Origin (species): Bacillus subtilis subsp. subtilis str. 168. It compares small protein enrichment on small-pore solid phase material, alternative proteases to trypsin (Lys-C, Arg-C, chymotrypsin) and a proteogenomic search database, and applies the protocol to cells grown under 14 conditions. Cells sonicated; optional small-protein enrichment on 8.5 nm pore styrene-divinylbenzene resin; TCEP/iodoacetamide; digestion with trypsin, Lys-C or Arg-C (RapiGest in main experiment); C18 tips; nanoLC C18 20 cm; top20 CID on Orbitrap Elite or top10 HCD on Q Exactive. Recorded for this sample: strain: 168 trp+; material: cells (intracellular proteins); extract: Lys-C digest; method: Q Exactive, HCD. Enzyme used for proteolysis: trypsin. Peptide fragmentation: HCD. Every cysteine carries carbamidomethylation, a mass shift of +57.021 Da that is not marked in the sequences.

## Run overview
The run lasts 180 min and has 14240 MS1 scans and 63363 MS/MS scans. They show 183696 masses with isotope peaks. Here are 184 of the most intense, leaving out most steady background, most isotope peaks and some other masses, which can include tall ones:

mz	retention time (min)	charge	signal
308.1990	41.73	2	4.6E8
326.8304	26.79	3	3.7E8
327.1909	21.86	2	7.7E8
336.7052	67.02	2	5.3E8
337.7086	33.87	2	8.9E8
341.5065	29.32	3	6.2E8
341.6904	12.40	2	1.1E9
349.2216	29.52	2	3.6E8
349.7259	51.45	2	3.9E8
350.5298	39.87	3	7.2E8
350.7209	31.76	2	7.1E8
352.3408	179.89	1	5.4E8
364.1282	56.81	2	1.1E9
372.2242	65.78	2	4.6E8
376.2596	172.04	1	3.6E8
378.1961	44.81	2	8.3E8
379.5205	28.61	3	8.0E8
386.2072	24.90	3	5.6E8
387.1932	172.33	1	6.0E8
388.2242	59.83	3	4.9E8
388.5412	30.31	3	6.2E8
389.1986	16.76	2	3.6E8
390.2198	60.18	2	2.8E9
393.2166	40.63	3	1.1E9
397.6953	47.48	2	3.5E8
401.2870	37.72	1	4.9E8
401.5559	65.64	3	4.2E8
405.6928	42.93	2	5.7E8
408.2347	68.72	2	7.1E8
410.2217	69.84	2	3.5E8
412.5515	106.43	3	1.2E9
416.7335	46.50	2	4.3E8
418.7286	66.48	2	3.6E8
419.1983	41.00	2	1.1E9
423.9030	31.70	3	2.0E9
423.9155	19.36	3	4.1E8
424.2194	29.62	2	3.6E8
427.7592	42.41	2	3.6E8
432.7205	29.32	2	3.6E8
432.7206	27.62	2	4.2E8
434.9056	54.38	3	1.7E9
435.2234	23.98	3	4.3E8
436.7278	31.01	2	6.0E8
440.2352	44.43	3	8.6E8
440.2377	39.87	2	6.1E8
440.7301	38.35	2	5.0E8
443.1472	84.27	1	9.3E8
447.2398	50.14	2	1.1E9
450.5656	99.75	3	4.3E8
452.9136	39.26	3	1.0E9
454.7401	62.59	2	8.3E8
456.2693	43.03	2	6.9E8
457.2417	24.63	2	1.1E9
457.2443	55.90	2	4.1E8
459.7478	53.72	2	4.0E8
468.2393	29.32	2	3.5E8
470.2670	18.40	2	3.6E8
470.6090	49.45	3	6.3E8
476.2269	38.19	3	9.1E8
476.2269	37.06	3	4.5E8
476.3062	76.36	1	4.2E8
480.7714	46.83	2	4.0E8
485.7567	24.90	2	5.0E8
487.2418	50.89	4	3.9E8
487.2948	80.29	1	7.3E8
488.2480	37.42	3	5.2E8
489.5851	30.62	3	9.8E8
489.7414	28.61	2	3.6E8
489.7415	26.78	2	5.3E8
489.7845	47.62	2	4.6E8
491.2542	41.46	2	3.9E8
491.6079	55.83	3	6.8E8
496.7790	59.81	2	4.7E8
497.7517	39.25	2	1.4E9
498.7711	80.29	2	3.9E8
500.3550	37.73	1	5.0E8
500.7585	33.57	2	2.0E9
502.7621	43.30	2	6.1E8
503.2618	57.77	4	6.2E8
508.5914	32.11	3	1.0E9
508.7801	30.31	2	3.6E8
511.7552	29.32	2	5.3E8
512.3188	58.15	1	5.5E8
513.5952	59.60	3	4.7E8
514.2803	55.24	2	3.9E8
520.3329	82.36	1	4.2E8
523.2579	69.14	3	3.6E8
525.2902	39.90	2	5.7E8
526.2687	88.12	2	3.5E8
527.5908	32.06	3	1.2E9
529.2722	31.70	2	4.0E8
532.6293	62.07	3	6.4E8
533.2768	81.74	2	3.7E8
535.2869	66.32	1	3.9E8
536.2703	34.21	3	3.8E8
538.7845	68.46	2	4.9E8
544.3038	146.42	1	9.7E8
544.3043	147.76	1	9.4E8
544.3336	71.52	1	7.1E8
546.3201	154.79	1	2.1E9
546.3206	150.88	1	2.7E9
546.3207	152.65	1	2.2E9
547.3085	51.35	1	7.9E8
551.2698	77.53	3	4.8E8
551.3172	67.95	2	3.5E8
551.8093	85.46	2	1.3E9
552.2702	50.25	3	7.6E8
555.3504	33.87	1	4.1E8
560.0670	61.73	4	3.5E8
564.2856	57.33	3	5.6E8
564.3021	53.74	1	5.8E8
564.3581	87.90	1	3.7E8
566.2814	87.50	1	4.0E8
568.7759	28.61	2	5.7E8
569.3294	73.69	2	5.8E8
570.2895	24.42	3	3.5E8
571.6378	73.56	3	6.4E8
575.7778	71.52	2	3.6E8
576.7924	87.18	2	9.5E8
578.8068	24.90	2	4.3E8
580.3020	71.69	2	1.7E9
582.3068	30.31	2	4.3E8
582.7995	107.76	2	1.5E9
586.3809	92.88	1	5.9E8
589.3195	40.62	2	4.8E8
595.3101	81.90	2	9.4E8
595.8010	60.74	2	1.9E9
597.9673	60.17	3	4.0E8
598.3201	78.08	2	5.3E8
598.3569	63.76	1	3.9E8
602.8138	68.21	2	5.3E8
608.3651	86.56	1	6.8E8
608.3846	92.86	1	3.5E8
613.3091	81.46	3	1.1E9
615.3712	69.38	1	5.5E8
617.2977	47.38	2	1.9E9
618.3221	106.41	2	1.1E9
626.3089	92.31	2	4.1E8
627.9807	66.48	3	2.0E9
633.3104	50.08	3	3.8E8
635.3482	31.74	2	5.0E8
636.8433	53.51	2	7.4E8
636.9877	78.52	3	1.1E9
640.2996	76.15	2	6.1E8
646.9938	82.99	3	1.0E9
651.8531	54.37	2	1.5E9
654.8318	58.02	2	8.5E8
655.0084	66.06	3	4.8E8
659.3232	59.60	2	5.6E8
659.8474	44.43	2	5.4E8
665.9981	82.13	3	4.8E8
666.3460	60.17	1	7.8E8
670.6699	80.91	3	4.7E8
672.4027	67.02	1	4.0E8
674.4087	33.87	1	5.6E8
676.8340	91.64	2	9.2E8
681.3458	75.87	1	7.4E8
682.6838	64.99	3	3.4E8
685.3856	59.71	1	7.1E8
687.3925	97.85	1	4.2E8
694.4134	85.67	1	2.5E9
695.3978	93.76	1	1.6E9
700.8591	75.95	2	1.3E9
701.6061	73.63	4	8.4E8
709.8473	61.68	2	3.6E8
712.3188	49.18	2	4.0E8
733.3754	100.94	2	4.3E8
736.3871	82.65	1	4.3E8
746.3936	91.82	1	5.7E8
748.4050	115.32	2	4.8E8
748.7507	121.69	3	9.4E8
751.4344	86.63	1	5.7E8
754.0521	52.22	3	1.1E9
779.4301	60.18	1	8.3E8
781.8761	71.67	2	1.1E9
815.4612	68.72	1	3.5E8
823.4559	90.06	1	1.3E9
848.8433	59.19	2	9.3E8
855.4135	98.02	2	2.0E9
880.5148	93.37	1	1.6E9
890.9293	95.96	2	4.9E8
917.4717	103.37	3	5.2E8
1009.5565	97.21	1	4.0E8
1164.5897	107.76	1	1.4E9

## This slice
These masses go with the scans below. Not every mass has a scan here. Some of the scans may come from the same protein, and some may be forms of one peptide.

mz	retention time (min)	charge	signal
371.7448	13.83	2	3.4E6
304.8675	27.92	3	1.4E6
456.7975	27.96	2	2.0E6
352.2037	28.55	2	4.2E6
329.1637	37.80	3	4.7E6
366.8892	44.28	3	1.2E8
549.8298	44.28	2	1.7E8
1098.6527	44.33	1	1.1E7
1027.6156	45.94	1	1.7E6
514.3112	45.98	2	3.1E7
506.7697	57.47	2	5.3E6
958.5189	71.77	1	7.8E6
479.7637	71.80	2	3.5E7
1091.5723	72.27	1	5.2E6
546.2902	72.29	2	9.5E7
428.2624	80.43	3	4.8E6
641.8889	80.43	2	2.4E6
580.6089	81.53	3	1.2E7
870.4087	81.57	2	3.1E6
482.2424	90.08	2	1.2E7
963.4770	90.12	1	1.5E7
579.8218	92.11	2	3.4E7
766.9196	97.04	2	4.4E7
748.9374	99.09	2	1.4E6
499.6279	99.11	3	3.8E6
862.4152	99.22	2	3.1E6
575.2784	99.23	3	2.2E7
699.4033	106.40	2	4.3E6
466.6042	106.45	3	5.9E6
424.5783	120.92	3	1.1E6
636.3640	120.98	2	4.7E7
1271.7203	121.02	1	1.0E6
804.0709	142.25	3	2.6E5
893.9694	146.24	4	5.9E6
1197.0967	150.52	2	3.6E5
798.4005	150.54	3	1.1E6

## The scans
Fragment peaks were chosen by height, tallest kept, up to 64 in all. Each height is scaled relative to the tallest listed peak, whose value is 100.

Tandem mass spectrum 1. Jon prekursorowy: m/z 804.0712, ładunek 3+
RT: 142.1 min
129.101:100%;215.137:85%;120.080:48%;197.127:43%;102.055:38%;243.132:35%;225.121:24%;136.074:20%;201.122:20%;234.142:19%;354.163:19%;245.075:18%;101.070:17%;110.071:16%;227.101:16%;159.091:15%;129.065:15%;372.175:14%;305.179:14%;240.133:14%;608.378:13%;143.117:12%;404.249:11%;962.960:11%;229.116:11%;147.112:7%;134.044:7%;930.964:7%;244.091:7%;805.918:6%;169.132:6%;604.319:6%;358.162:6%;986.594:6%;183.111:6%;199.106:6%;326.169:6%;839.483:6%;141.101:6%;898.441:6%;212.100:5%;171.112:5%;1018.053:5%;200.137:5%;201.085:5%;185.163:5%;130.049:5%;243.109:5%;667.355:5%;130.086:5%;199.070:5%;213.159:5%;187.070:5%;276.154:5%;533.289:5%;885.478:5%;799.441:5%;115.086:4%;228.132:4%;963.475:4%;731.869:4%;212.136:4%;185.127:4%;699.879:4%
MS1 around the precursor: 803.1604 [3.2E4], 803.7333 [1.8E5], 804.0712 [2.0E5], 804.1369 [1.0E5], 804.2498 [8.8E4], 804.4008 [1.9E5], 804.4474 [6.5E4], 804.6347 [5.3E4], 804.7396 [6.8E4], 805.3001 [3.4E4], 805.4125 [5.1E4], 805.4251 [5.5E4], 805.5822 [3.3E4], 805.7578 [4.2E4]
Fragment ions:
internal-GA-CO 101.070
a1 102.055
imm. F 120.080
internal-GA 129.065
y1-H2O 129.101
y1-NH3 130.086
internal-VA-CO 143.117
y1 147.112
internal-VA 171.112
internal-LV-CO 185.163
internal-DA 187.070
internal-AK 200.137
internal-AE 201.085
internal-EV-CO 201.122
internal-LV 213.159
a2 215.137
b2-H2O 225.121
internal-EV 229.116
y2 234.142
b2 243.132
internal-EN 244.091
internal-ED 245.075
y3 305.179
b3-H2O 354.163
b3 372.175
y4 404.249
y5 533.289
y6 604.319
y13²⁺ 667.355
y14-CH4SO²⁺ 699.879
y14²⁺ 731.869
y17²⁺ 898.441
y18-CH4SO²⁺ 930.964
y18²⁺ 962.960
Leading candidate: EIELEDAFENM(+15.99)GAKLVAEVASK with an M+1 precursor
P(correct): 0.99

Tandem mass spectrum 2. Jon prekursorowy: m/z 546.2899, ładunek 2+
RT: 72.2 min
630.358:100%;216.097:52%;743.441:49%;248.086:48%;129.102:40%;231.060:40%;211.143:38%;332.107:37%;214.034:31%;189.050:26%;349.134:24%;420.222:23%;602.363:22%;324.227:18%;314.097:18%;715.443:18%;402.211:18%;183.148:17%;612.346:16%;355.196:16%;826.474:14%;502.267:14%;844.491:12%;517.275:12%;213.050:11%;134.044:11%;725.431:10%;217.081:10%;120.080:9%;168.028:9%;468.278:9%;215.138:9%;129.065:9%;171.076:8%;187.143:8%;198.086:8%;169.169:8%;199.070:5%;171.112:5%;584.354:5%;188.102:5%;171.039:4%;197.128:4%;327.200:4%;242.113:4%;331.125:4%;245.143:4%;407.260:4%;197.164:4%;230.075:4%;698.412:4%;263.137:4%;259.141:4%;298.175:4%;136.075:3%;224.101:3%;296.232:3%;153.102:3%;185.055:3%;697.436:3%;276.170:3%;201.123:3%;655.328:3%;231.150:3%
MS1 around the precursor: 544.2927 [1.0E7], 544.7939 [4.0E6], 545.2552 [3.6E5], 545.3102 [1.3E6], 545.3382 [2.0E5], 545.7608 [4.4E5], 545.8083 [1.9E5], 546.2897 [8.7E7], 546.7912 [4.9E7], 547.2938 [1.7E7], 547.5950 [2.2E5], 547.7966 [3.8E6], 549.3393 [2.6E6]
Fragment ions:
imm. F 120.080
y1 134.044
internal-PL-CO 183.148
internal-IT-CO 187.143
internal-TN-CO 188.102
internal-IT-H2O 197.128
internal-TN-H2O 198.086
internal-PL 211.143
internal-IT 215.138
internal-TN 216.097
internal-GSP-H2O 224.101
y2-H2O 230.075
y2-NH3 231.060
internal-GSP 242.113
y2 248.086
b5²⁺ 259.141
b2 276.170
internal-SPL 298.175
internal-PLI 324.227
y3-H2O 331.125
y3-NH3 332.107
y3 349.134
internal-GSPL 355.196
b4-H2O 402.211
b4 420.222
b5 517.275
a6 602.363
b6-H2O 612.346
b6 630.358
y6-NH3 655.328
a7 715.443
b7-H2O 725.431
b7 743.441
b8-H2O 826.474
b8 844.491
Leading candidate: KFGSPLITND
P(correct): 0.99

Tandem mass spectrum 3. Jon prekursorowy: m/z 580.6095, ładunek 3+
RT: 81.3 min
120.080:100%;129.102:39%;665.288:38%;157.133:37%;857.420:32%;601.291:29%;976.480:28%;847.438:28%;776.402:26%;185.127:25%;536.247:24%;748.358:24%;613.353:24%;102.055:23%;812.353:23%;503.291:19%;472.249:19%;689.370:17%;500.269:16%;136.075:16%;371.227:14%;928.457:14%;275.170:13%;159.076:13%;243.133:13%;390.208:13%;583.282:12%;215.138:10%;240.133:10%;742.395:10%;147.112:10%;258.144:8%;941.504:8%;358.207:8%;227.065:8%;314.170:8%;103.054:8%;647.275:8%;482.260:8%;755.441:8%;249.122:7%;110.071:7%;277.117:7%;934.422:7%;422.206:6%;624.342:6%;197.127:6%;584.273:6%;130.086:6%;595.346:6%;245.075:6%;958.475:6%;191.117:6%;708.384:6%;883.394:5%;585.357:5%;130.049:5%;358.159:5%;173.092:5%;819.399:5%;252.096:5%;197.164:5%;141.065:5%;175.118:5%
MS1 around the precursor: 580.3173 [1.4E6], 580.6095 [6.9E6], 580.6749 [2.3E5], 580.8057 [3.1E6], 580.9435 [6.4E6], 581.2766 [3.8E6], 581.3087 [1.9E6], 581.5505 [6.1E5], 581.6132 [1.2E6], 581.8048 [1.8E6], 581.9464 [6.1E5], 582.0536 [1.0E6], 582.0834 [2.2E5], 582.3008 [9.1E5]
Fragment ions:
imm. E 102.055
imm. F 120.080
y1-H2O 129.102
y1-NH3 130.086
y1 147.112
internal-EI-CO 215.138
internal-ED-H2O 227.065
b2-H2O 240.133
internal-EI 243.133
internal-ED 245.075
internal-FE-CO 249.122
b2 258.144
y3 275.170
internal-FE 277.117
internal-LED 358.159
y4-CH4SO 358.207
b3 371.227
y4 422.206
y5-CH4SO 472.249
b4-H2O 482.260
b4 500.269
y5 536.247
a5 585.357
b5-H2O 595.346
y6-CH4SO 601.291
b5 613.353
y6-H2O 647.275
y6 665.288
b6 742.395
y7-CH4SO 748.358
y7 812.353
y8-CH4SO 819.399
b7 857.420
y8 883.394
b8 928.457
y9-CH4SO 934.422
Leading candidate: KEIELEDAFENM(+15.99)GAK
P(correct): 0.99

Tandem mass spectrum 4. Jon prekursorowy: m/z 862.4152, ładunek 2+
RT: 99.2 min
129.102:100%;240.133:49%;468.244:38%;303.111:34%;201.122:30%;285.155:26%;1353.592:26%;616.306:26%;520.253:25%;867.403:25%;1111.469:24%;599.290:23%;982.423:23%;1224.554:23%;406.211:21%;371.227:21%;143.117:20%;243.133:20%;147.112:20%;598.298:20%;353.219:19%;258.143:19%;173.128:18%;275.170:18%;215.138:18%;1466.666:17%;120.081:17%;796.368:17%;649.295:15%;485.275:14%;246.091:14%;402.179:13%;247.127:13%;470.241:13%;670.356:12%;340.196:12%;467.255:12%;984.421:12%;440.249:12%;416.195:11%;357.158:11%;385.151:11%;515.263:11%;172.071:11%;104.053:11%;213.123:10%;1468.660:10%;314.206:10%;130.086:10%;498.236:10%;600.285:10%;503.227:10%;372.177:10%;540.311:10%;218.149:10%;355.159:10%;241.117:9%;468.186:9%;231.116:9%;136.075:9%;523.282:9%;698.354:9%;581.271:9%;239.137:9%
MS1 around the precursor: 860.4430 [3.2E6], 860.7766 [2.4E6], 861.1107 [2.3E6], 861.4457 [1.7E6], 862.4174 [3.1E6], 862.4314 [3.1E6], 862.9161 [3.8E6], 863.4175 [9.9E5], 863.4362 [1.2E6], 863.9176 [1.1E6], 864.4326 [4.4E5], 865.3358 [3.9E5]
Relative to scan 3, the neutral mass is about 15.99 Da lighter. Recurring here: that scan's b2, b3, y1 and y3. Moved by the same mass: scan 3's y4 to 406.211, y5 to 520.253, y6 to 649.295, y7 to 796.368, y8 to 867.403.
Fragment ions:
imm. M 104.053
imm. F 120.081
y1-H2O 129.102
y1-NH3 130.086
y1 147.112
y2-NH3 201.122
internal-EI-CO 215.138
y2 218.149
b2-H2O 240.133
b2-NH3 241.117
internal-EI 243.133
internal-NM 246.091
b2 258.143
y3 275.170
internal-NMG 303.111
b3-H2O 353.219
b3 371.227
internal-EIE 372.177
y4 406.211
y5-NH3 503.227
y5 520.253
y6 649.295
y7 796.368
y8 867.403
y9 982.423
y10 1111.469
y11 1224.554
y12 1353.592
y13 1466.666
Leading candidate: KEIELEDAFENMGAK
P(correct): 0.98

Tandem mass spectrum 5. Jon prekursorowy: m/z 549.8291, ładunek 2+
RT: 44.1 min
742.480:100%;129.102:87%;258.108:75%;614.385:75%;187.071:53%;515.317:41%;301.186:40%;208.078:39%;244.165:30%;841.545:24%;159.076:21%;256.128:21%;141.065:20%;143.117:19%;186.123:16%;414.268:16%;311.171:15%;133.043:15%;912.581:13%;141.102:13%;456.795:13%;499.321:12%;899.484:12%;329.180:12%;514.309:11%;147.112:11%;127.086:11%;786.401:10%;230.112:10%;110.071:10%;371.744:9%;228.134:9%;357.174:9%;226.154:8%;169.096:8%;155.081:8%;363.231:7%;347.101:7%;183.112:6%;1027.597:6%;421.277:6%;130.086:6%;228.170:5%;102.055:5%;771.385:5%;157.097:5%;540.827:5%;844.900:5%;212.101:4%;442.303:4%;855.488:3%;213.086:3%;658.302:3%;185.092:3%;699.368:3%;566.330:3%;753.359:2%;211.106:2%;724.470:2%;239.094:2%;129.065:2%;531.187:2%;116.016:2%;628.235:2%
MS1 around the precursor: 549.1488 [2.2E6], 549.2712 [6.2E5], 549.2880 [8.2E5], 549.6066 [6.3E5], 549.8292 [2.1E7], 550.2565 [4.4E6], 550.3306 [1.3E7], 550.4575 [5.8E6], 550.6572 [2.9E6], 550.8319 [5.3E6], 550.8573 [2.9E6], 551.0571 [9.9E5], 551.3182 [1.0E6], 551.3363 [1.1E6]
Fragment ions:
internal-GP-CO 127.086
y1-H2O 129.102
y1-NH3 130.086
y1 147.112
internal-GP 155.081
a2 159.076
b2 187.071
y2-H2O 226.154
internal-VK 228.170
a3 230.112
y2 244.165
b3 258.108
y3 301.186
a4 329.180
b4 357.174
y7-NH3²⁺ 363.231
y7²⁺ 371.744
y4 414.268
y8²⁺ 421.277
internal-KVTL 442.303
y9²⁺ 456.795
y10²⁺ 514.309
y5 515.317
prec-H2O²⁺ 540.827
b6-H2O 566.330
y6 614.385
y7-H2O 724.470
y7 742.480
y8 841.545
b9 855.488
y9 912.581
Leading candidate: ADAVKVTLGPK
P(correct): 0.99

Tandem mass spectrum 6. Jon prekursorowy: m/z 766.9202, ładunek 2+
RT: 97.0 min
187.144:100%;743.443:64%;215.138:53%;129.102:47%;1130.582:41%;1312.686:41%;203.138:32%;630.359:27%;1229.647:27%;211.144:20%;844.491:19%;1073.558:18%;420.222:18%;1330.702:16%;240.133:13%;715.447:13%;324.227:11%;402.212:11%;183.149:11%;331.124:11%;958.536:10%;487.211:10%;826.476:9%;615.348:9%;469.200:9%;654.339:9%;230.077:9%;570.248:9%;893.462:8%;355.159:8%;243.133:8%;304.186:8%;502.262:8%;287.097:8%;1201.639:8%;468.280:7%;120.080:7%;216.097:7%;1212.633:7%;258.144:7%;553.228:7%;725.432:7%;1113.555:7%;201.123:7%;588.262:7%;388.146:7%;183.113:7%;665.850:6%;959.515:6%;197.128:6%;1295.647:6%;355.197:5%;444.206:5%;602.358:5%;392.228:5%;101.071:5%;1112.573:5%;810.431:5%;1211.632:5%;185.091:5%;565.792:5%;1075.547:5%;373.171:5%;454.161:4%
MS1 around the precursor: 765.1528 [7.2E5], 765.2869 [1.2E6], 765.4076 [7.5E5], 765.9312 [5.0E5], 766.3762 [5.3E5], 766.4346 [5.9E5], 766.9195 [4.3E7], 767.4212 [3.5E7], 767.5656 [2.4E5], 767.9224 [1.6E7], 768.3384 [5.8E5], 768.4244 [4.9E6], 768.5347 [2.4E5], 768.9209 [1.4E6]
Relative to scan 2, the neutral mass is about 441.26 Da heavier. The peaks in common include scan 2's b4, b6, b7 and b8. Shifted by that mass: scan 2's b5 to 958.536 (b9 here).
Fragment ions:
imm. F 120.080
internal-VT-H2O 183.113
internal-PL-CO 183.149
internal-SP 185.091
internal-IT-CO 187.144
internal-IT-H2O 197.128
internal-VT 201.123
y2 203.138
internal-PL 211.144
internal-IT 215.138
internal-TN 216.097
internal-ND 230.077
internal-GVT-H2O 240.133
internal-GVT 258.144
internal-NDG 287.097
y3 304.186
internal-PLI 324.227
internal-TND 331.124
internal-GSPL 355.197
internal-DGVT 373.171
internal-TNDG 388.146
a4 392.228
b4-H2O 402.212
b4 420.222
internal-ITND 444.206
b11²⁺ 565.792
b6 630.359
internal-PLITND 654.339
b13²⁺ 665.850
a7 715.447
b7-H2O 725.432
b7 743.443
b8-H2O 826.476
b8 844.491
b9 958.536
b10 1073.558
b11-H2O 1112.573
b11-NH3 1113.555
b11 1130.582
b12-H2O 1211.632
b12-NH3 1212.633
b12 1229.647
b13-H2O 1312.686
b13 1330.702
Leading candidate: KFGSPLITNDGVTIA
P(correct): 0.99

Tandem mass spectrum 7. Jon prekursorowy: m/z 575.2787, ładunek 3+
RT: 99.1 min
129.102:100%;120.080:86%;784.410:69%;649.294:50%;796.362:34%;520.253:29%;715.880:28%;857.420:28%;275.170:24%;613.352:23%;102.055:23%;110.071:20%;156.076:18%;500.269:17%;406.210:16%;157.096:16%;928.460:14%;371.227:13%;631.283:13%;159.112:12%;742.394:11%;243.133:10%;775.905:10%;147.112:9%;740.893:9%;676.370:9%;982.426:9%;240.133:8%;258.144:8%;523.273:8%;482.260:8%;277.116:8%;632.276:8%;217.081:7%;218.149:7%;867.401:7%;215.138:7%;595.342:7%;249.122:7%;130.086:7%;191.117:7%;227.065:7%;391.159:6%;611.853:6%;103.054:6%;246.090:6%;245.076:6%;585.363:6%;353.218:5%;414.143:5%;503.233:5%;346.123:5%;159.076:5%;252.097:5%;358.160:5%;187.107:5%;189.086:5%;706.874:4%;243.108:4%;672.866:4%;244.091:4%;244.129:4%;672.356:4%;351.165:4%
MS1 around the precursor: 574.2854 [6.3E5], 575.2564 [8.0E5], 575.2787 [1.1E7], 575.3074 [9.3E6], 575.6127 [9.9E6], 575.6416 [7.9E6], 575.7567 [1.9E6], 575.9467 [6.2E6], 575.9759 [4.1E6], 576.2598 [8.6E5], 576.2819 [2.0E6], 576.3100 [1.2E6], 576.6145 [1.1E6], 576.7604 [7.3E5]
Same neutral mass as scan 4, in a different charge state and at about the same time. The peaks in common include scan 4's y2, y3, y4, y5, y6, y7, y8 and y9.
Fragment ions:
imm. E 102.055
imm. F 120.080
y1-H2O 129.102
y1-NH3 130.086
y1 147.112
internal-EI-CO 215.138
internal-ED-CO 217.081
y2 218.149
internal-ED-H2O 227.065
b2-H2O 240.133
internal-EI 243.133
internal-EN 244.091
internal-ED 245.076
internal-NM 246.090
internal-FE-CO 249.122
b2 258.144
y3 275.170
internal-FE 277.116
b3-H2O 353.218
internal-LED 358.160
b3 371.227
internal-FEN 391.159
y4 406.210
b4-H2O 482.260
b4 500.269
y5 520.253
b5-H2O 595.342
b5 613.352
y6-H2O 631.283
y6 649.294
b6 742.394
y7 796.362
b7 857.420
y8 867.401
b8 928.460
y9 982.426
Leading candidate: KEIELEDAFENMGAK
P(correct): 0.99

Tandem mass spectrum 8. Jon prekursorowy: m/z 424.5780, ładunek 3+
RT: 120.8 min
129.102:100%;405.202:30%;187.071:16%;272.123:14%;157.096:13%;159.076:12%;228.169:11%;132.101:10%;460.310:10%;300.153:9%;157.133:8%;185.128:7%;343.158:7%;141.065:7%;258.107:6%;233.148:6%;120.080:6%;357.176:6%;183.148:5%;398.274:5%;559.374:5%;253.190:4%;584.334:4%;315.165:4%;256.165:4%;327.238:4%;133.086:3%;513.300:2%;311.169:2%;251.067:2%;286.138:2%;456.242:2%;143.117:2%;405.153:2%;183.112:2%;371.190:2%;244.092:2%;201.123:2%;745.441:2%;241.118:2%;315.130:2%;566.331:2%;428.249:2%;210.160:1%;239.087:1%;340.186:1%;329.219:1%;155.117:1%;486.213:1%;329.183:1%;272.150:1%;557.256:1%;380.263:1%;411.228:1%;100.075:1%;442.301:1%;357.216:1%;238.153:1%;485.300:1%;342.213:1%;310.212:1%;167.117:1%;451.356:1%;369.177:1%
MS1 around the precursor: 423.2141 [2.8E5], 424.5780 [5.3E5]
Fragment ions:
a2 129.102
y1 132.101
b2 157.096
internal-AL-CO 157.133
internal-DA-CO 159.076
internal-VT-H2O 183.112
internal-AL 185.128
internal-DA 187.071
internal-VT 201.123
internal-VK 228.169
y2 233.148
internal-ALA 256.165
internal-ADA 258.107
b3 272.123
internal-VDA 286.138
internal-DAL 300.153
a4 315.165
internal-VKV 327.238
internal-KVT 329.219
b4 343.158
internal-ADAV 357.176
internal-DALA 371.190
internal-AVKV 398.274
a5 428.249
y4-H2O 442.301
b5 456.242
y4 460.310
y5 559.374
y7 745.441
Leading candidate: GVDALADAVKVTL
P(correct): 0.99

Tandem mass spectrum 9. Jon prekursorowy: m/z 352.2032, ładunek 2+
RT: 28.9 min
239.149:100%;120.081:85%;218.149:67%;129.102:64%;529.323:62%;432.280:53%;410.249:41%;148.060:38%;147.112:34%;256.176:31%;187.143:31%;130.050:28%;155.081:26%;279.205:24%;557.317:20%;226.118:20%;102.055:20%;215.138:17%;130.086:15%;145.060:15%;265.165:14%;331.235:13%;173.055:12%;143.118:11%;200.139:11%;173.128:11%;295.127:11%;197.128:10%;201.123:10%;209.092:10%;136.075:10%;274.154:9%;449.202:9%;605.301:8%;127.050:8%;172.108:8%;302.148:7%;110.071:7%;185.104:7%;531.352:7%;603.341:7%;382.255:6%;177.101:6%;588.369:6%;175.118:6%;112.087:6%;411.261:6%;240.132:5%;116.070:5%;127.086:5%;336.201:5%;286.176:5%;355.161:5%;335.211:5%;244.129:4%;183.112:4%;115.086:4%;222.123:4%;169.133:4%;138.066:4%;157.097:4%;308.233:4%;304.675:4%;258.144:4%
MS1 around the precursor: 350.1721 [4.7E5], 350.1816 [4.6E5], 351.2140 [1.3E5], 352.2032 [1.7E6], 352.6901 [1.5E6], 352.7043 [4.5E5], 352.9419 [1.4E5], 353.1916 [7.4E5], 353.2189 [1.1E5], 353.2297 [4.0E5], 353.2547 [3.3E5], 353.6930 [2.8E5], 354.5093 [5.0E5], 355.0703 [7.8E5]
Fragment ions:
y1-H2O 129.102
y1-NH3 130.086
a2 145.060
y1 147.112
b2 173.055
y2-H2O 200.139
y2-NH3 201.123
y2 218.149
internal-GVT-H2O 240.132
a3 244.129
internal-GVT 258.144
y6-NH3²⁺ 286.176
y3 331.235
b4-H2O 355.161
y4 432.280
y5 531.352
y6 588.369
Leading candidate: DGVTIAK
P(correct): 0.99

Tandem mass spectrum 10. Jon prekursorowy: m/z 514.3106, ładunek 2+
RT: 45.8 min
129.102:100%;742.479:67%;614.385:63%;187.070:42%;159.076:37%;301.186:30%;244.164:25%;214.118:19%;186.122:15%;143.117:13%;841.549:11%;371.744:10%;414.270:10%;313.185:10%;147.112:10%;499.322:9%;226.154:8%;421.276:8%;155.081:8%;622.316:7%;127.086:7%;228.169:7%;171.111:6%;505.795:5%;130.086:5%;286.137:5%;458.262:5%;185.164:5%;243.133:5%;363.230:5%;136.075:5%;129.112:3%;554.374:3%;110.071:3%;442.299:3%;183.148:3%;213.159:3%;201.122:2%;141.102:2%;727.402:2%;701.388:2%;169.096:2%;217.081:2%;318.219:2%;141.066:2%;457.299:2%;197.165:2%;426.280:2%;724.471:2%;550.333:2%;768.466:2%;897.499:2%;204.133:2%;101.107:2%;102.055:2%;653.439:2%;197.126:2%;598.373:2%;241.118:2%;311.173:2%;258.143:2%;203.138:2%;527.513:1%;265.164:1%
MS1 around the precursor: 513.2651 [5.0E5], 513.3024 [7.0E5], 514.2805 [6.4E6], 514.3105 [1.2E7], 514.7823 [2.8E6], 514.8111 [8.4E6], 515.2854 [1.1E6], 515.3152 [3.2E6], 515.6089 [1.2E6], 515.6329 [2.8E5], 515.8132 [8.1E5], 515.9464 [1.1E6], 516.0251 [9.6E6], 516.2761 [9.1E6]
Compared with scan 5, this peptide measures about 71.04 Da lighter. Shared peaks include scan 5's y2, y3, y4, y6, y7, y7²⁺, y8 and y8²⁺. Shifted by that mass: scan 5's b3 to 187.070 (b2 here), b4 to 286.137 (b3 here).
Fragment ions:
imm. K 101.107
internal-GP-CO 127.086
y1-H2O 129.102
y1-NH3 130.086
internal-AV-CO 143.117
y1 147.112
internal-GP 155.081
a2 159.076
internal-AV 171.111
b2 187.070
internal-VT 201.122
y2-H2O 226.154
internal-VK 228.169
y2 244.164
a3 258.143
b3 286.137
y3 301.186
y7-NH3²⁺ 363.230
y7²⁺ 371.744
y4 414.270
y8²⁺ 421.276
internal-KVTL 442.299
prec-NH3²⁺ 505.795
y6 614.385
y7-H2O 724.471
y7 742.479
y8 841.549
Leading candidate: DAVKVTLGPK
P(correct): 0.99

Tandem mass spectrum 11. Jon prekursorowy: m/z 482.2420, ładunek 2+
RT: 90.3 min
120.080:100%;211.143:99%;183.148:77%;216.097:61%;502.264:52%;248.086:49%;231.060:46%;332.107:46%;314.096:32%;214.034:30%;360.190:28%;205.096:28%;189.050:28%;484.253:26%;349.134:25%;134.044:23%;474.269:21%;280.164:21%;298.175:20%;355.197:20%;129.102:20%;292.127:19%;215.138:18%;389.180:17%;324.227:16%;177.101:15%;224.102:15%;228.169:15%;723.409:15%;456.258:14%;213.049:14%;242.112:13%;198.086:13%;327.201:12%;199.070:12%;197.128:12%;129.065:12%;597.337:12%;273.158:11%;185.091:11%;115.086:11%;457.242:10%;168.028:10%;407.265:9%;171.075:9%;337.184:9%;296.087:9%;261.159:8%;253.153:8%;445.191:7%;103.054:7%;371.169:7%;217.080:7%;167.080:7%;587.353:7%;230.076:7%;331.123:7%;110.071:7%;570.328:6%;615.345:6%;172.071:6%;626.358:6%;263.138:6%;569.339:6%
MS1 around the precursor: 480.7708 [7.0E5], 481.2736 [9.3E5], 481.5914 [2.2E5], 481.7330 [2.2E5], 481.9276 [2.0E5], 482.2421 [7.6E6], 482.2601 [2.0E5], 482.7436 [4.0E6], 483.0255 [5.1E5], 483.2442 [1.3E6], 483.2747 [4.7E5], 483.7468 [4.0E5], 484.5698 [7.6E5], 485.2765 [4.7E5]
Compared with scan 2, the neutral mass is about 128.10 Da lighter. The peaks in common include that scan's y1, y2 and y3. Shifted by that mass: that scan's b4 to 292.127 (b3 here), b5 to 389.180 (b4 here), b6 to 502.264 (b5 here), b7 to 615.345 (b6 here).
Fragment ions:
imm. F 120.080
y1 134.044
a2 177.101
b2 205.096
internal-GSP-H2O 224.102
y2-H2O 230.076
y2-NH3 231.060
internal-GSP 242.112
y2 248.086
internal-SPL-H2O 280.164
b3 292.127
internal-SPL 298.175
internal-PLI 324.227
y3-H2O 331.123
y3-NH3 332.107
y3 349.134
internal-GSPL 355.197
b4-H2O 371.169
b4 389.180
y4-NH3 445.191
a5 474.269
b5-H2O 484.253
b5 502.264
a6 587.353
b6-H2O 597.337
b6 615.345
Leading candidate: FGSPLITND
P(correct): 0.99

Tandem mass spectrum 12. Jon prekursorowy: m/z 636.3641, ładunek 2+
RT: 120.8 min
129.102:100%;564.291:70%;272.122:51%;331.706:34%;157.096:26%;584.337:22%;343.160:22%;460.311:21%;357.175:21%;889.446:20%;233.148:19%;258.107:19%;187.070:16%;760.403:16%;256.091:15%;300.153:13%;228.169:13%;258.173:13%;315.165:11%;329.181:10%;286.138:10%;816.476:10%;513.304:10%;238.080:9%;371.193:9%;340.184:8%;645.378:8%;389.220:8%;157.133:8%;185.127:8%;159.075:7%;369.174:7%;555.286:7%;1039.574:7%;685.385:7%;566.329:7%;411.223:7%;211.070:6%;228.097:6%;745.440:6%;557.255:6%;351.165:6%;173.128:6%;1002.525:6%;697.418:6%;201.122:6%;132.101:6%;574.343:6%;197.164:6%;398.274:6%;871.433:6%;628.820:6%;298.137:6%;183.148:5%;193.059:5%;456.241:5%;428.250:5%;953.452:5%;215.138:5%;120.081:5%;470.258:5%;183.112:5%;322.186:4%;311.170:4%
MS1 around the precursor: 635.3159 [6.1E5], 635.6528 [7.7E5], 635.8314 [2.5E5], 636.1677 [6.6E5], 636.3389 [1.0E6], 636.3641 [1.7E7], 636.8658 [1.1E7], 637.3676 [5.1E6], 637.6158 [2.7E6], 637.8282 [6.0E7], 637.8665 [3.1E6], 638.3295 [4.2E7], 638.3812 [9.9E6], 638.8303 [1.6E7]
The same neutral mass as scan 8, in a different charge state and at about the same time. The peaks in common include scan 8's b2, b3, b4, b5, y1, y2, y4 and y7.
Fragment ions:
a2 129.102
y1 132.101
b2 157.096
y2-H2O 215.138
y2 233.148
internal-ADA 258.107
b3 272.122
internal-VDA 286.138
internal-DAL 300.153
a4 315.165
b4 343.160
internal-ADAV 357.175
internal-DALA 371.193
internal-AVKV 398.274
a5 428.250
b5 456.241
y4 460.311
y7 745.440
y8 816.476
b11 1039.574
Leading candidate: GVDALADAVKVTL
P(correct): 0.99

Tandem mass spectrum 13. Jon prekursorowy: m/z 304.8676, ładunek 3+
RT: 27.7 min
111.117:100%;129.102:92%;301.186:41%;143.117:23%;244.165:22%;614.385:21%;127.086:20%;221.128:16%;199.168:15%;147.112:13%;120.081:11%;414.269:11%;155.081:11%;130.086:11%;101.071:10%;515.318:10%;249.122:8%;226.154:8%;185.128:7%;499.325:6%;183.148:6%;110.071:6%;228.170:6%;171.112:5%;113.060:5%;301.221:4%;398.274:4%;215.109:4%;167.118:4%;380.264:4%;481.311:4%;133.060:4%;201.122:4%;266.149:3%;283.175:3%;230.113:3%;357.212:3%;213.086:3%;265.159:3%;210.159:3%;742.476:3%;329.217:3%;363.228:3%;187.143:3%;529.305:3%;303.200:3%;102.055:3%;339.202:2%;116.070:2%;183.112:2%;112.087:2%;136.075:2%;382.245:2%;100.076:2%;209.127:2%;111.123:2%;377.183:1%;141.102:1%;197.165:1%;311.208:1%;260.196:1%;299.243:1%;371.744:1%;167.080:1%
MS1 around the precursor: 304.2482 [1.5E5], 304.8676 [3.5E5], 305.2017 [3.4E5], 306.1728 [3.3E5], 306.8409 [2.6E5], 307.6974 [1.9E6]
Compared with scan 10, the neutral mass is about 115.03 Da lighter. The peaks in common include scan 10's y1, y2, y3, y4, y6, y7 and y7²⁺. Shifted by that mass: that scan's b3 to 171.112 (b2 here).
Fragment ions:
y1-H2O 129.102
y1-NH3 130.086
b3-H2O²⁺ 141.102
a2 143.117
y1 147.112
b2 171.112
y2-H2O 226.154
y2 244.165
y3-H2O 283.175
y3 301.186
internal-KVT-H2O 311.208
internal-KVT 329.217
y7-NH3²⁺ 363.228
y7²⁺ 371.744
b4-H2O 380.264
b4 398.274
y4 414.269
b5-H2O 481.311
b5 499.325
y5 515.318
y6 614.385
y7 742.476
Leading candidate: AVKVTLGPK
P(correct): 0.99

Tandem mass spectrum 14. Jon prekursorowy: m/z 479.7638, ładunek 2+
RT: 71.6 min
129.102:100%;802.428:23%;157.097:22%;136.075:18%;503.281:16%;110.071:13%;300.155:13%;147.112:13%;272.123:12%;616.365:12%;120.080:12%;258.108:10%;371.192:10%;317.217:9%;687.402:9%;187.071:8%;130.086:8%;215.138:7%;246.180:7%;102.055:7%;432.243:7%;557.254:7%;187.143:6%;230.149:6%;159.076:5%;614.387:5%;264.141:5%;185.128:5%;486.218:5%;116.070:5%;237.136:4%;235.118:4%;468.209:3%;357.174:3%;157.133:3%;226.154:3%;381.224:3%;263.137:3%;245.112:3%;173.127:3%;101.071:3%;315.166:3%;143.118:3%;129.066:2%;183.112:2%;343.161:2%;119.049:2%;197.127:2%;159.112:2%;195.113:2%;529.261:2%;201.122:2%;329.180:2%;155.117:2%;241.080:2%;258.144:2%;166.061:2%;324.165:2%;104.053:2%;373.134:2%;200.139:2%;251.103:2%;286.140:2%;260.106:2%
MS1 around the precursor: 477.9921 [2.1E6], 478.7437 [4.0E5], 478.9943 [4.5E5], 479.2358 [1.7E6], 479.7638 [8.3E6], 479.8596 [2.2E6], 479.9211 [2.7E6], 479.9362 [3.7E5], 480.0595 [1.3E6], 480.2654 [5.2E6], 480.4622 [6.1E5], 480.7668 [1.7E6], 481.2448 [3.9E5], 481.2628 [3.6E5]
Against scan 8, the neutral mass is about 313.20 Da lighter. Recurring here: that scan's b2, b3 and b4. Moved by the same mass: scan 8's y4 to 147.112 (y1 here), y5 to 246.180 (y2 here), y7 to 432.243 (y4 here).
Fragment ions:
a2 129.102
y1-NH3 130.086
y1 147.112
b2 157.097
internal-AL-CO 157.133
internal-DA-CO 159.076
internal-AL 185.128
internal-DA 187.071
y2 246.180
internal-ADA 258.108
b3 272.123
internal-VDA 286.140
internal-DAL 300.155
a4 315.166
y3 317.217
b4 343.161
internal-ADAV 357.174
internal-DALA 371.192
y4 432.243
y5 503.281
y6 616.365
y7 687.402
y8 802.428
Leading candidate: GVDALADAVK
P(correct): 0.99

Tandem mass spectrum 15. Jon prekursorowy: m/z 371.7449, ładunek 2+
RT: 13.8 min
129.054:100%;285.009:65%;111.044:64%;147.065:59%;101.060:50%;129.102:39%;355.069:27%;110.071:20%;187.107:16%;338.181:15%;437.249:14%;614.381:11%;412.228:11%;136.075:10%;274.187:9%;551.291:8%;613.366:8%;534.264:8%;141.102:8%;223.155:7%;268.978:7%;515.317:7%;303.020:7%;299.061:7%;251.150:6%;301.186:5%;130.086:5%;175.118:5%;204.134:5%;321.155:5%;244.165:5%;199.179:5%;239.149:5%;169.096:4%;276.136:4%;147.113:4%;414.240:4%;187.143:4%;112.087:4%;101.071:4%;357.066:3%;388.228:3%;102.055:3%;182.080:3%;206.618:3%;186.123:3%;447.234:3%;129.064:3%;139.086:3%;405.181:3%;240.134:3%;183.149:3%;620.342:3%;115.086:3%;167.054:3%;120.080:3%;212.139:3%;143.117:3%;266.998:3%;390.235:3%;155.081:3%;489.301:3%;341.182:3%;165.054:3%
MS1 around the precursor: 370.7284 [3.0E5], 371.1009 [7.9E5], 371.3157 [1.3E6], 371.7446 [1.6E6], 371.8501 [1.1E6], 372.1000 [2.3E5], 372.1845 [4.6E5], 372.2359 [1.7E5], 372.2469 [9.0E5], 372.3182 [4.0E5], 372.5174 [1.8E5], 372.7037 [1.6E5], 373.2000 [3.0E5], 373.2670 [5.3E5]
Against scan 13, this peptide measures about 170.11 Da lighter. Recurring here: that scan's y1, y2, y3, y5 and y6.
Fragment ions:
y1-H2O 129.102
y1-NH3 130.086
y1 147.113
y2 244.165
y3 301.186
y5 515.317
y6 614.381
Leading candidate: KVTLGPK
P(correct): 0.70
Alternative assignments: something else (confidence 0.30)

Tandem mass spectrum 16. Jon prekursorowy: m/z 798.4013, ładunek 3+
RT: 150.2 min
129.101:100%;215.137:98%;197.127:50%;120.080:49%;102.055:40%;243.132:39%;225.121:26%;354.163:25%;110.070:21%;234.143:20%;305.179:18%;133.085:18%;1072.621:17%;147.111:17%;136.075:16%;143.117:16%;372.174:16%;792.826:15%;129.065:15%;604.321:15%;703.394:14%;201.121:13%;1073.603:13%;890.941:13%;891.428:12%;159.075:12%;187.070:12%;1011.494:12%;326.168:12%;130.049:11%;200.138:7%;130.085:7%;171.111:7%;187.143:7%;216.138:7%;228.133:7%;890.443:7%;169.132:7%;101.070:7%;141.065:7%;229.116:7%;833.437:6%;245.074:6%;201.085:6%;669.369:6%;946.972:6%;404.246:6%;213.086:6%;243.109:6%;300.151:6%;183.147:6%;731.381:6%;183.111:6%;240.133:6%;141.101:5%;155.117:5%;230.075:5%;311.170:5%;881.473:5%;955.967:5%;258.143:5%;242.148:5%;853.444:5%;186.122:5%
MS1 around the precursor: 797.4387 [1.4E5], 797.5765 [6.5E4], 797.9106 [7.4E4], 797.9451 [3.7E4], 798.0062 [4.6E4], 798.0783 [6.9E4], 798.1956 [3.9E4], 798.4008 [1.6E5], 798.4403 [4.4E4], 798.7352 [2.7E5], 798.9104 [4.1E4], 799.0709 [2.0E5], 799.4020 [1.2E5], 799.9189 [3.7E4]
Fragment ions:
internal-GA-CO 101.070
a1 102.055
imm. F 120.080
internal-GA 129.065
y1-H2O 129.101
y1-NH3 130.085
internal-AS-H2O 141.065
internal-VA-CO 143.117
y1 147.111
internal-AS 159.075
internal-VA 171.111
internal-DA 187.070
internal-AK 200.138
internal-AE 201.085
internal-EV-CO 201.121
a2 215.137
b2-H2O 225.121
internal-EV 229.116
y2 234.143
b2 243.132
internal-ED 245.074
y5-H2O²⁺ 258.143
internal-VAE 300.151
y3 305.179
b3-H2O 354.163
b3 372.174
y4 404.246
y6 604.321
y7 703.394
y17²⁺ 890.443
y17²⁺ 13C 890.941
y19²⁺ 1011.494
y11 1072.621
Leading candidate: EIELEDAFENMGAKLVAEVASK
P(correct): 0.90

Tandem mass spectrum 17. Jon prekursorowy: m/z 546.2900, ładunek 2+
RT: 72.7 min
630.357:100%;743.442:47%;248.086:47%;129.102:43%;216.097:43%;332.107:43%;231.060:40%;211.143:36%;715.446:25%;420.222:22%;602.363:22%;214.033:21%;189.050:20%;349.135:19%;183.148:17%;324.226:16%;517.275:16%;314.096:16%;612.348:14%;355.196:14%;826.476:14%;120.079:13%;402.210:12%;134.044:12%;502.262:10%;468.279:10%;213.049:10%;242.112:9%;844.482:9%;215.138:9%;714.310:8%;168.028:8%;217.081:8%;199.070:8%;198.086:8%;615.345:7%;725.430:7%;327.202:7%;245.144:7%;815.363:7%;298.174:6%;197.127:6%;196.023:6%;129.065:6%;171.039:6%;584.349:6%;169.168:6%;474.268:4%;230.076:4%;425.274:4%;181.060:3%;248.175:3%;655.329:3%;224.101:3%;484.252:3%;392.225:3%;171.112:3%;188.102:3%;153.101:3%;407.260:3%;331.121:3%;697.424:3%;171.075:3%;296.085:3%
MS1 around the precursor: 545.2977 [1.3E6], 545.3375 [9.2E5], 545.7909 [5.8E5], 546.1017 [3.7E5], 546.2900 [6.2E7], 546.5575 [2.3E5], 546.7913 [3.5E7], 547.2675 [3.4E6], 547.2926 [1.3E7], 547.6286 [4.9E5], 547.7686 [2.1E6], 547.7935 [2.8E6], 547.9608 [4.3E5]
Same precursor as scan 2. Recurring here: that scan's b4, b5, b6, b7, b8, y1, y2 and y3.
Fragment ions:
imm. F 120.079
y1 134.044
internal-PL-CO 183.148
internal-TN-CO 188.102
internal-IT-H2O 197.127
internal-TN-H2O 198.086
internal-PL 211.143
internal-IT 215.138
internal-TN 216.097
internal-GSP-H2O 224.101
y2-H2O 230.076
y2-NH3 231.060
internal-GSP 242.112
y2 248.086
a2 248.175
internal-SPL 298.174
internal-PLI 324.226
y3-H2O 331.121
y3-NH3 332.107
y3 349.135
internal-GSPL 355.196
a4 392.225
b4-H2O 402.210
b4 420.222
internal-PLIT 425.274
b5 517.275
a6 602.363
b6-H2O 612.348
b6 630.357
y6-NH3 655.329
a7 715.446
b7-H2O 725.430
b7 743.442
b8-H2O 826.476
b8 844.482
Leading candidate: KFGSPLITND
P(correct): 0.99

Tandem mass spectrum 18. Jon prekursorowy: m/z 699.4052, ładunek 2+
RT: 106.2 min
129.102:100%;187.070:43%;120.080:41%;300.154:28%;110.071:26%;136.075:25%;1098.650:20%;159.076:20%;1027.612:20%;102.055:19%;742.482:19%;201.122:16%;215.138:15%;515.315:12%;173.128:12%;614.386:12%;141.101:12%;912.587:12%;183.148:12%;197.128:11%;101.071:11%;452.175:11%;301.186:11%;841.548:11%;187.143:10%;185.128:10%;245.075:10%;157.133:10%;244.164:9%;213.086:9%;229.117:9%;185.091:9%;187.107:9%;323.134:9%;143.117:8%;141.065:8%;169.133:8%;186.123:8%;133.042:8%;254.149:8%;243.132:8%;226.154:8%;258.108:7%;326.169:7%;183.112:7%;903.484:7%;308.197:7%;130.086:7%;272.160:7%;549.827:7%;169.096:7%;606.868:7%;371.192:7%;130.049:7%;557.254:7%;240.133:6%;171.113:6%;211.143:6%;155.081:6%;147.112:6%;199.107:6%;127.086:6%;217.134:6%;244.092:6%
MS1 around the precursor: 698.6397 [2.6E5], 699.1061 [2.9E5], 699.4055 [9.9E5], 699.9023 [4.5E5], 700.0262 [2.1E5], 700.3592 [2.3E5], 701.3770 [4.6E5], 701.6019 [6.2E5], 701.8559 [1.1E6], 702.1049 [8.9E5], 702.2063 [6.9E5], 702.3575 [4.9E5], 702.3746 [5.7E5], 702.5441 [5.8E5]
Against scan 5, this peptide measures about 299.15 Da heavier. The peaks in common include that scan's y1, y2, y3, y5, y6, y7, y8 and y9. Moved by the same mass: that scan's b3 to 557.254 (b6 here).
Fragment ions:
y1-H2O 129.102
y1-NH3 130.086
y1 147.112
a2 159.076
b2 187.070
y2-H2O 226.154
y2 244.164
internal-ADA 258.108
a3 272.160
b3 300.154
y3 301.186
b4 371.192
y5 515.315
y11²⁺ 549.827
b6 557.254
y6 614.386
y7 742.482
y8 841.548
y9 912.587
y10 1027.612
y11 1098.650
Leading candidate: DALADAVKVTLGPK
P(correct): 0.99

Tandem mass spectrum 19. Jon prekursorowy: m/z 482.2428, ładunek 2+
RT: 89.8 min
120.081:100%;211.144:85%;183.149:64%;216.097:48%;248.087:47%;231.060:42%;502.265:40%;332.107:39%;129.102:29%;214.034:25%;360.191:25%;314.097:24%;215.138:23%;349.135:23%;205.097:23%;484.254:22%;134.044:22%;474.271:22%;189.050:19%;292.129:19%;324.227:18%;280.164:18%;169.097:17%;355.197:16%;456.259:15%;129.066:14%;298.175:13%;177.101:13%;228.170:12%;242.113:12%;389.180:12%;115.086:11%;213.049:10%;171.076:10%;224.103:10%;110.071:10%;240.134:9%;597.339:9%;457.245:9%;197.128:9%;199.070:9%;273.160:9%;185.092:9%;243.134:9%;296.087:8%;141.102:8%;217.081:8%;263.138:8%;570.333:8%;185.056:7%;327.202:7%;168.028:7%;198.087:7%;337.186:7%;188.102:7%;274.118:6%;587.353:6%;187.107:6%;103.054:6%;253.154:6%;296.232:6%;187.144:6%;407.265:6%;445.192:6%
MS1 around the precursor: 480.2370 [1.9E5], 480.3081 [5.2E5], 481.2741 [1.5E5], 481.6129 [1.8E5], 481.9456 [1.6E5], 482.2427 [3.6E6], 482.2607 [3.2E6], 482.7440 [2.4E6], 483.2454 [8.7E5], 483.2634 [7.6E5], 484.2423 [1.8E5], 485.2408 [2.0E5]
The same precursor as scan 11. Shared peaks include scan 11's b2, b3, b4, b5, y1, y2 and y3.
Fragment ions:
imm. F 120.081
y1 134.044
a2 177.101
b2 205.097
internal-GSP-H2O 224.103
y2-NH3 231.060
internal-GSP 242.113
y2 248.087
b3-H2O 274.118
internal-SPL-H2O 280.164
b3 292.129
internal-SPL 298.175
internal-PLI 324.227
y3-NH3 332.107
y3 349.135
internal-GSPL 355.197
b4 389.180
y4-NH3 445.192
a5 474.271
b5-H2O 484.254
b5 502.265
b6-H2O 597.339
Leading candidate: FGSPLITND
P(correct): 0.99

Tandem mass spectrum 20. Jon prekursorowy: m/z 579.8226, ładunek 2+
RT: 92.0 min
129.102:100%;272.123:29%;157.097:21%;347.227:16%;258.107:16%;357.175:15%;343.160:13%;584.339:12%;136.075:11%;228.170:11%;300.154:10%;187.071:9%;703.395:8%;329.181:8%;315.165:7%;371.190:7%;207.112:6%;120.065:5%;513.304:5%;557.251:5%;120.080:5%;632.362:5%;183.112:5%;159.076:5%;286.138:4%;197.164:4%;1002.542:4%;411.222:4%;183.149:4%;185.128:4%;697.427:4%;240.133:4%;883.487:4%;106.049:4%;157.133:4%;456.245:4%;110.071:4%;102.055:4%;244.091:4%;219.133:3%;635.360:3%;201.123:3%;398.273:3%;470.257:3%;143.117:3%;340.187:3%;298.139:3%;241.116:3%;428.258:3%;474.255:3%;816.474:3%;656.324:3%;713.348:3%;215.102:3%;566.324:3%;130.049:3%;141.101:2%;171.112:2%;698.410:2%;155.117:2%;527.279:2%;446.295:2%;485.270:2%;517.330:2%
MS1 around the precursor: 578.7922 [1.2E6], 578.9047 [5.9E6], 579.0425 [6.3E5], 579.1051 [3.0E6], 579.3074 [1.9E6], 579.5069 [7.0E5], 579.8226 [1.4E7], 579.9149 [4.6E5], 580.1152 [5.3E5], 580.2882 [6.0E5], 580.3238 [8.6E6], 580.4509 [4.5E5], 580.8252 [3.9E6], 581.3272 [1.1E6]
Relative to scan 8, the neutral mass is about 113.08 Da lighter. The peaks in common include scan 8's b2, b3, b4 and b5. Shifted by that mass: that scan's y2 to 120.065 (y1 here), y4 to 347.227 (y3 here), y5 to 446.295 (y4 here), y7 to 632.362 (y6 here).
Fragment ions:
y1-H2O 102.055
y1 120.065
a2 129.102
internal-AV-CO 143.117
b2 157.097
internal-AL-CO 157.133
internal-DA-CO 159.076
internal-AV 171.112
internal-AL 185.128
internal-DA 187.071
y2-H2O 201.123
internal-VD 215.102
y2 219.133
internal-VK 228.170
internal-ADA 258.107
b3 272.123
internal-VDA 286.138
internal-DAL 300.154
a4 315.165
b4 343.160
y3 347.227
internal-ADAV 357.175
internal-DALA 371.190
internal-AVKV 398.273
y4 446.295
b5 456.245
y5 517.330
b6 527.279
y6 632.362
y7 703.395
b8 713.348
y8 816.474
y10 1002.542
Leading candidate: GVDALADAVKVT
P(correct): 0.99

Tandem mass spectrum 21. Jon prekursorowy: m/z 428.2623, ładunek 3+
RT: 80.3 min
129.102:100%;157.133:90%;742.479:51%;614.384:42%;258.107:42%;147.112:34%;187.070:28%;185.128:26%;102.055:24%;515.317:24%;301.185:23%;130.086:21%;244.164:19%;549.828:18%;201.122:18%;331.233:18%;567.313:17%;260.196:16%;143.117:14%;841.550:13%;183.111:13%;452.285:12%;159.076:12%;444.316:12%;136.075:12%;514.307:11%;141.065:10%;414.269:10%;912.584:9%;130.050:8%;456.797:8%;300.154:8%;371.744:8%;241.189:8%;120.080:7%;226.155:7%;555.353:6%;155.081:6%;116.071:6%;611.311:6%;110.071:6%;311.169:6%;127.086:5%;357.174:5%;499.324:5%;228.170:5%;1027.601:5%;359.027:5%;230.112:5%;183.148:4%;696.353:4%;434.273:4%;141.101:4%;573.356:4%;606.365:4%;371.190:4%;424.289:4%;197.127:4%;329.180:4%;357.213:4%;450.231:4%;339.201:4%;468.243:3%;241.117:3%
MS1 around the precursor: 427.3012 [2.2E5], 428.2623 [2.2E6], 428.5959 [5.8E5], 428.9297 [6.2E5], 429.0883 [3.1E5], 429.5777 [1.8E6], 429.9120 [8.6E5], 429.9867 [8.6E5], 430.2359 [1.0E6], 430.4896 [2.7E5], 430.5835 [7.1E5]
Compared with scan 18, this peptide measures about 115.03 Da lighter. Shared peaks include that scan's y3, y5, y6, y7, y8, y9, y10 and y11²⁺. Moved by the same mass: that scan's b3 to 185.128 (b2 here).
Fragment ions:
internal-GP-CO 127.086
y1-H2O 129.102
y1-NH3 130.086
y1 147.112
internal-GP 155.081
a2 157.133
internal-AD-CO 159.076
internal-VT-H2O 183.111
b2 185.128
internal-AD 187.070
internal-VT 201.122
y2-H2O 226.155
a3 228.170
y2 244.164
internal-ADA 258.107
internal-LAD 300.154
y3 301.185
internal-ADAV 357.174
b4 371.190
y7²⁺ 371.744
y4 414.269
y9²⁺ 456.797
y10²⁺ 514.307
y5 515.317
y11²⁺ 549.828
y12²⁺ 606.365
y6 614.384
y7 742.479
y8 841.550
y9 912.584
y10 1027.601
Leading candidate: ALADAVKVTLGPK
P(correct): 0.99

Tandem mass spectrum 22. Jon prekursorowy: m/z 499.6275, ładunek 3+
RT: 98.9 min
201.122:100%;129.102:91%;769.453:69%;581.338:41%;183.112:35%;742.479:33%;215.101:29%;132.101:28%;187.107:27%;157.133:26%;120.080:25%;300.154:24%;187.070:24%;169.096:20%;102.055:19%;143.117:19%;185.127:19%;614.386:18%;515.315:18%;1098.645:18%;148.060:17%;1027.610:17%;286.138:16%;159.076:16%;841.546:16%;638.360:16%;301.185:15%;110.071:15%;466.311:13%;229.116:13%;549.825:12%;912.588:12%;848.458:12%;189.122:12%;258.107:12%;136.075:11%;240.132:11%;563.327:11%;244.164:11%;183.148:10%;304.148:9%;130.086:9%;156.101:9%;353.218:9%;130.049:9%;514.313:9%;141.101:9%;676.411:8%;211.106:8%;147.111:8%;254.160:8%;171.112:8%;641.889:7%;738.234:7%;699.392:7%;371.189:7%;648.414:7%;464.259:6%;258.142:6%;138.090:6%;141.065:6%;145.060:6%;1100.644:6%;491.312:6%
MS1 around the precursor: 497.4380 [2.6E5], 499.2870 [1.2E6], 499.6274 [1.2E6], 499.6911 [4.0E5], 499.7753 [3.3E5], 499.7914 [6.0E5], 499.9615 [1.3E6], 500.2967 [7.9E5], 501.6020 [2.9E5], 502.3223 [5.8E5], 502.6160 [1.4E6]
Compared with scan 18, the neutral mass is about 99.06 Da heavier. Recurring here: scan 18's y5, y6, y7, y8, y9, y10, y11 and y11²⁺. Shifted by that mass: that scan's b2 to 286.138 (b3 here).
Fragment ions:
y1-H2O 129.102
y1-NH3 130.086
y1 147.111
a2 187.107
b2 215.101
y2 244.164
internal-ADA 258.107
a3 258.142
b3 286.138
internal-DAL 300.154
y3 301.185
internal-DALA 371.189
y10²⁺ 514.313
y5 515.315
y11²⁺ 549.825
y6 614.386
y13²⁺ 641.889
y14²⁺ 699.392
y7 742.479
y8 841.546
y9 912.588
y10 1027.610
y11 1098.645
Leading candidate: VDALADAVKVTLGPK
P(correct): 0.99

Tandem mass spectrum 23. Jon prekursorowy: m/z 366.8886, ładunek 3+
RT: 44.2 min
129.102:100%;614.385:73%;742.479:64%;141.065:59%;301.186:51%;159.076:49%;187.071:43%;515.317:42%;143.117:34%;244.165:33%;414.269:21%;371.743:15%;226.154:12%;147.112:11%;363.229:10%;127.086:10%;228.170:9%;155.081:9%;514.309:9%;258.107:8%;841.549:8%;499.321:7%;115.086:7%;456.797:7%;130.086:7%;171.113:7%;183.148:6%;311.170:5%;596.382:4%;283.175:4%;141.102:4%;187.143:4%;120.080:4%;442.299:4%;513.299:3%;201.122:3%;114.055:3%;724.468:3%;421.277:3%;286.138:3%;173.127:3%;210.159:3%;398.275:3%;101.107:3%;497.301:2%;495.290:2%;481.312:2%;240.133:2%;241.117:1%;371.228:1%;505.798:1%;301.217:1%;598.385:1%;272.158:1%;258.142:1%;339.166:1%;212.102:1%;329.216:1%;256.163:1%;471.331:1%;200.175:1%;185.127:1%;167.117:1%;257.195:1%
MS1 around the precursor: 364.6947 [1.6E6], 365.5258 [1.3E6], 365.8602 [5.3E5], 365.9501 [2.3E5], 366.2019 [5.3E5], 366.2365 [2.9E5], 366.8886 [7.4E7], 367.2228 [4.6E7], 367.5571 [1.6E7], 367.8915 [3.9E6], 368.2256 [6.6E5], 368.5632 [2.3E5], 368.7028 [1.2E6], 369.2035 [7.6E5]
Same neutral mass as scan 5, at another charge and at about the same time. Recurring here: scan 5's y5, y6, y7, y7²⁺, y8, y8²⁺, y9²⁺ and y10²⁺.
Fragment ions:
imm. K 101.107
internal-GP-CO 127.086
y1-H2O 129.102
y1-NH3 130.086
internal-AV-CO 143.117
y1 147.112
internal-GP 155.081
a2 159.076
internal-AV 171.113
internal-VT-CO 173.127
b2 187.071
internal-VK-CO 200.175
internal-VT 201.122
y2-H2O 226.154
internal-VK 228.170
y2 244.165
b3 258.107
internal-TLG 272.158
y3-H2O 283.175
internal-DAV 286.138
y3 301.186
internal-KVT 329.216
b4-H2O 339.166
y7-NH3²⁺ 363.229
internal-VTLG 371.228
y7²⁺ 371.743
internal-AVKV 398.275
y4 414.269
y8²⁺ 421.277
internal-KVTL 442.299
y9²⁺ 456.797
y5-H2O 497.301
y10-NH3²⁺ 505.798
y10²⁺ 514.309
y5 515.317
y6 614.385
y7-H2O 724.468
y7 742.479
y8 841.549
Leading candidate: ADAVKVTLGPK
P(correct): 0.99

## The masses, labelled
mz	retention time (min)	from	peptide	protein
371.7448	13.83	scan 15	KVTLGPK (uncertain)	groEL, if the peptide is right
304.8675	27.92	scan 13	AVKVTLGPK	groEL
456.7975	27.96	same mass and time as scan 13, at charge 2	AVKVTLGPK	groEL
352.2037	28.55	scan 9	DGVTIAK	groEL
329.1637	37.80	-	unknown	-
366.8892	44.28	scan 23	ADAVKVTLGPK	groEL
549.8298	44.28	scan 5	ADAVKVTLGPK	groEL
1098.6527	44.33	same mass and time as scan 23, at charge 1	ADAVKVTLGPK	groEL
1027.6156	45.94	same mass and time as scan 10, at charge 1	DAVKVTLGPK	groEL
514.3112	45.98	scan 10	DAVKVTLGPK	groEL
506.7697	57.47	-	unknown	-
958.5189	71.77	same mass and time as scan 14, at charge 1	GVDALADAVK	groEL
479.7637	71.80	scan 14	GVDALADAVK	groEL
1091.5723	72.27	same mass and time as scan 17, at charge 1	KFGSPLITND	groEL
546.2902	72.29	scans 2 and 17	KFGSPLITND	groEL
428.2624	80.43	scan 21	ALADAVKVTLGPK	groEL
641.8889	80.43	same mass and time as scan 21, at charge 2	ALADAVKVTLGPK	groEL
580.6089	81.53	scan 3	KEIELEDAFENM(+15.99)GAK	groEL
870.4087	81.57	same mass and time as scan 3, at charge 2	KEIELEDAFENM(+15.99)GAK	groEL
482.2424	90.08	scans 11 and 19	FGSPLITND	groEL
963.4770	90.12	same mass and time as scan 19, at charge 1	FGSPLITND	groEL
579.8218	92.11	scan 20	GVDALADAVKVT	groEL
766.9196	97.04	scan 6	KFGSPLITNDGVTIA	groEL
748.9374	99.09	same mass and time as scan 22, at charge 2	VDALADAVKVTLGPK	groEL
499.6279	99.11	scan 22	VDALADAVKVTLGPK	groEL
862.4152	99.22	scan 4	KEIELEDAFENMGAK	groEL
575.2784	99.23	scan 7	KEIELEDAFENMGAK	groEL
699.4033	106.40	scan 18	DALADAVKVTLGPK	groEL
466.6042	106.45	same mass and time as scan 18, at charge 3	DALADAVKVTLGPK	groEL
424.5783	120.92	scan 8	GVDALADAVKVTL	groEL
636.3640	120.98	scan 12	GVDALADAVKVTL	groEL
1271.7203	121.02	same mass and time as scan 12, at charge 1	GVDALADAVKVTL	groEL
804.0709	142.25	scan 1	EIELEDAFENM(+15.99)GAKLVAEVASK with an M+1 precursor	groEL
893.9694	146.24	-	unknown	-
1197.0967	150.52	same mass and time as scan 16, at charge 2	EIELEDAFENMGAKLVAEVASK	groEL
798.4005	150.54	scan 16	EIELEDAFENMGAKLVAEVASK	groEL

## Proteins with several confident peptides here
- Scans 1, 2, 3, 4, 5, 6, 7, 8, 9, 10, 11, 12, 13, 14, 16, 17, 18, 19, 20, 21, 22 and 23: 15 peptides of Chaperonin GroEL (groEL, P28598). These scans cover residues 18-33 and 42-79 of its 544 residues. Scan 15 may belong here too.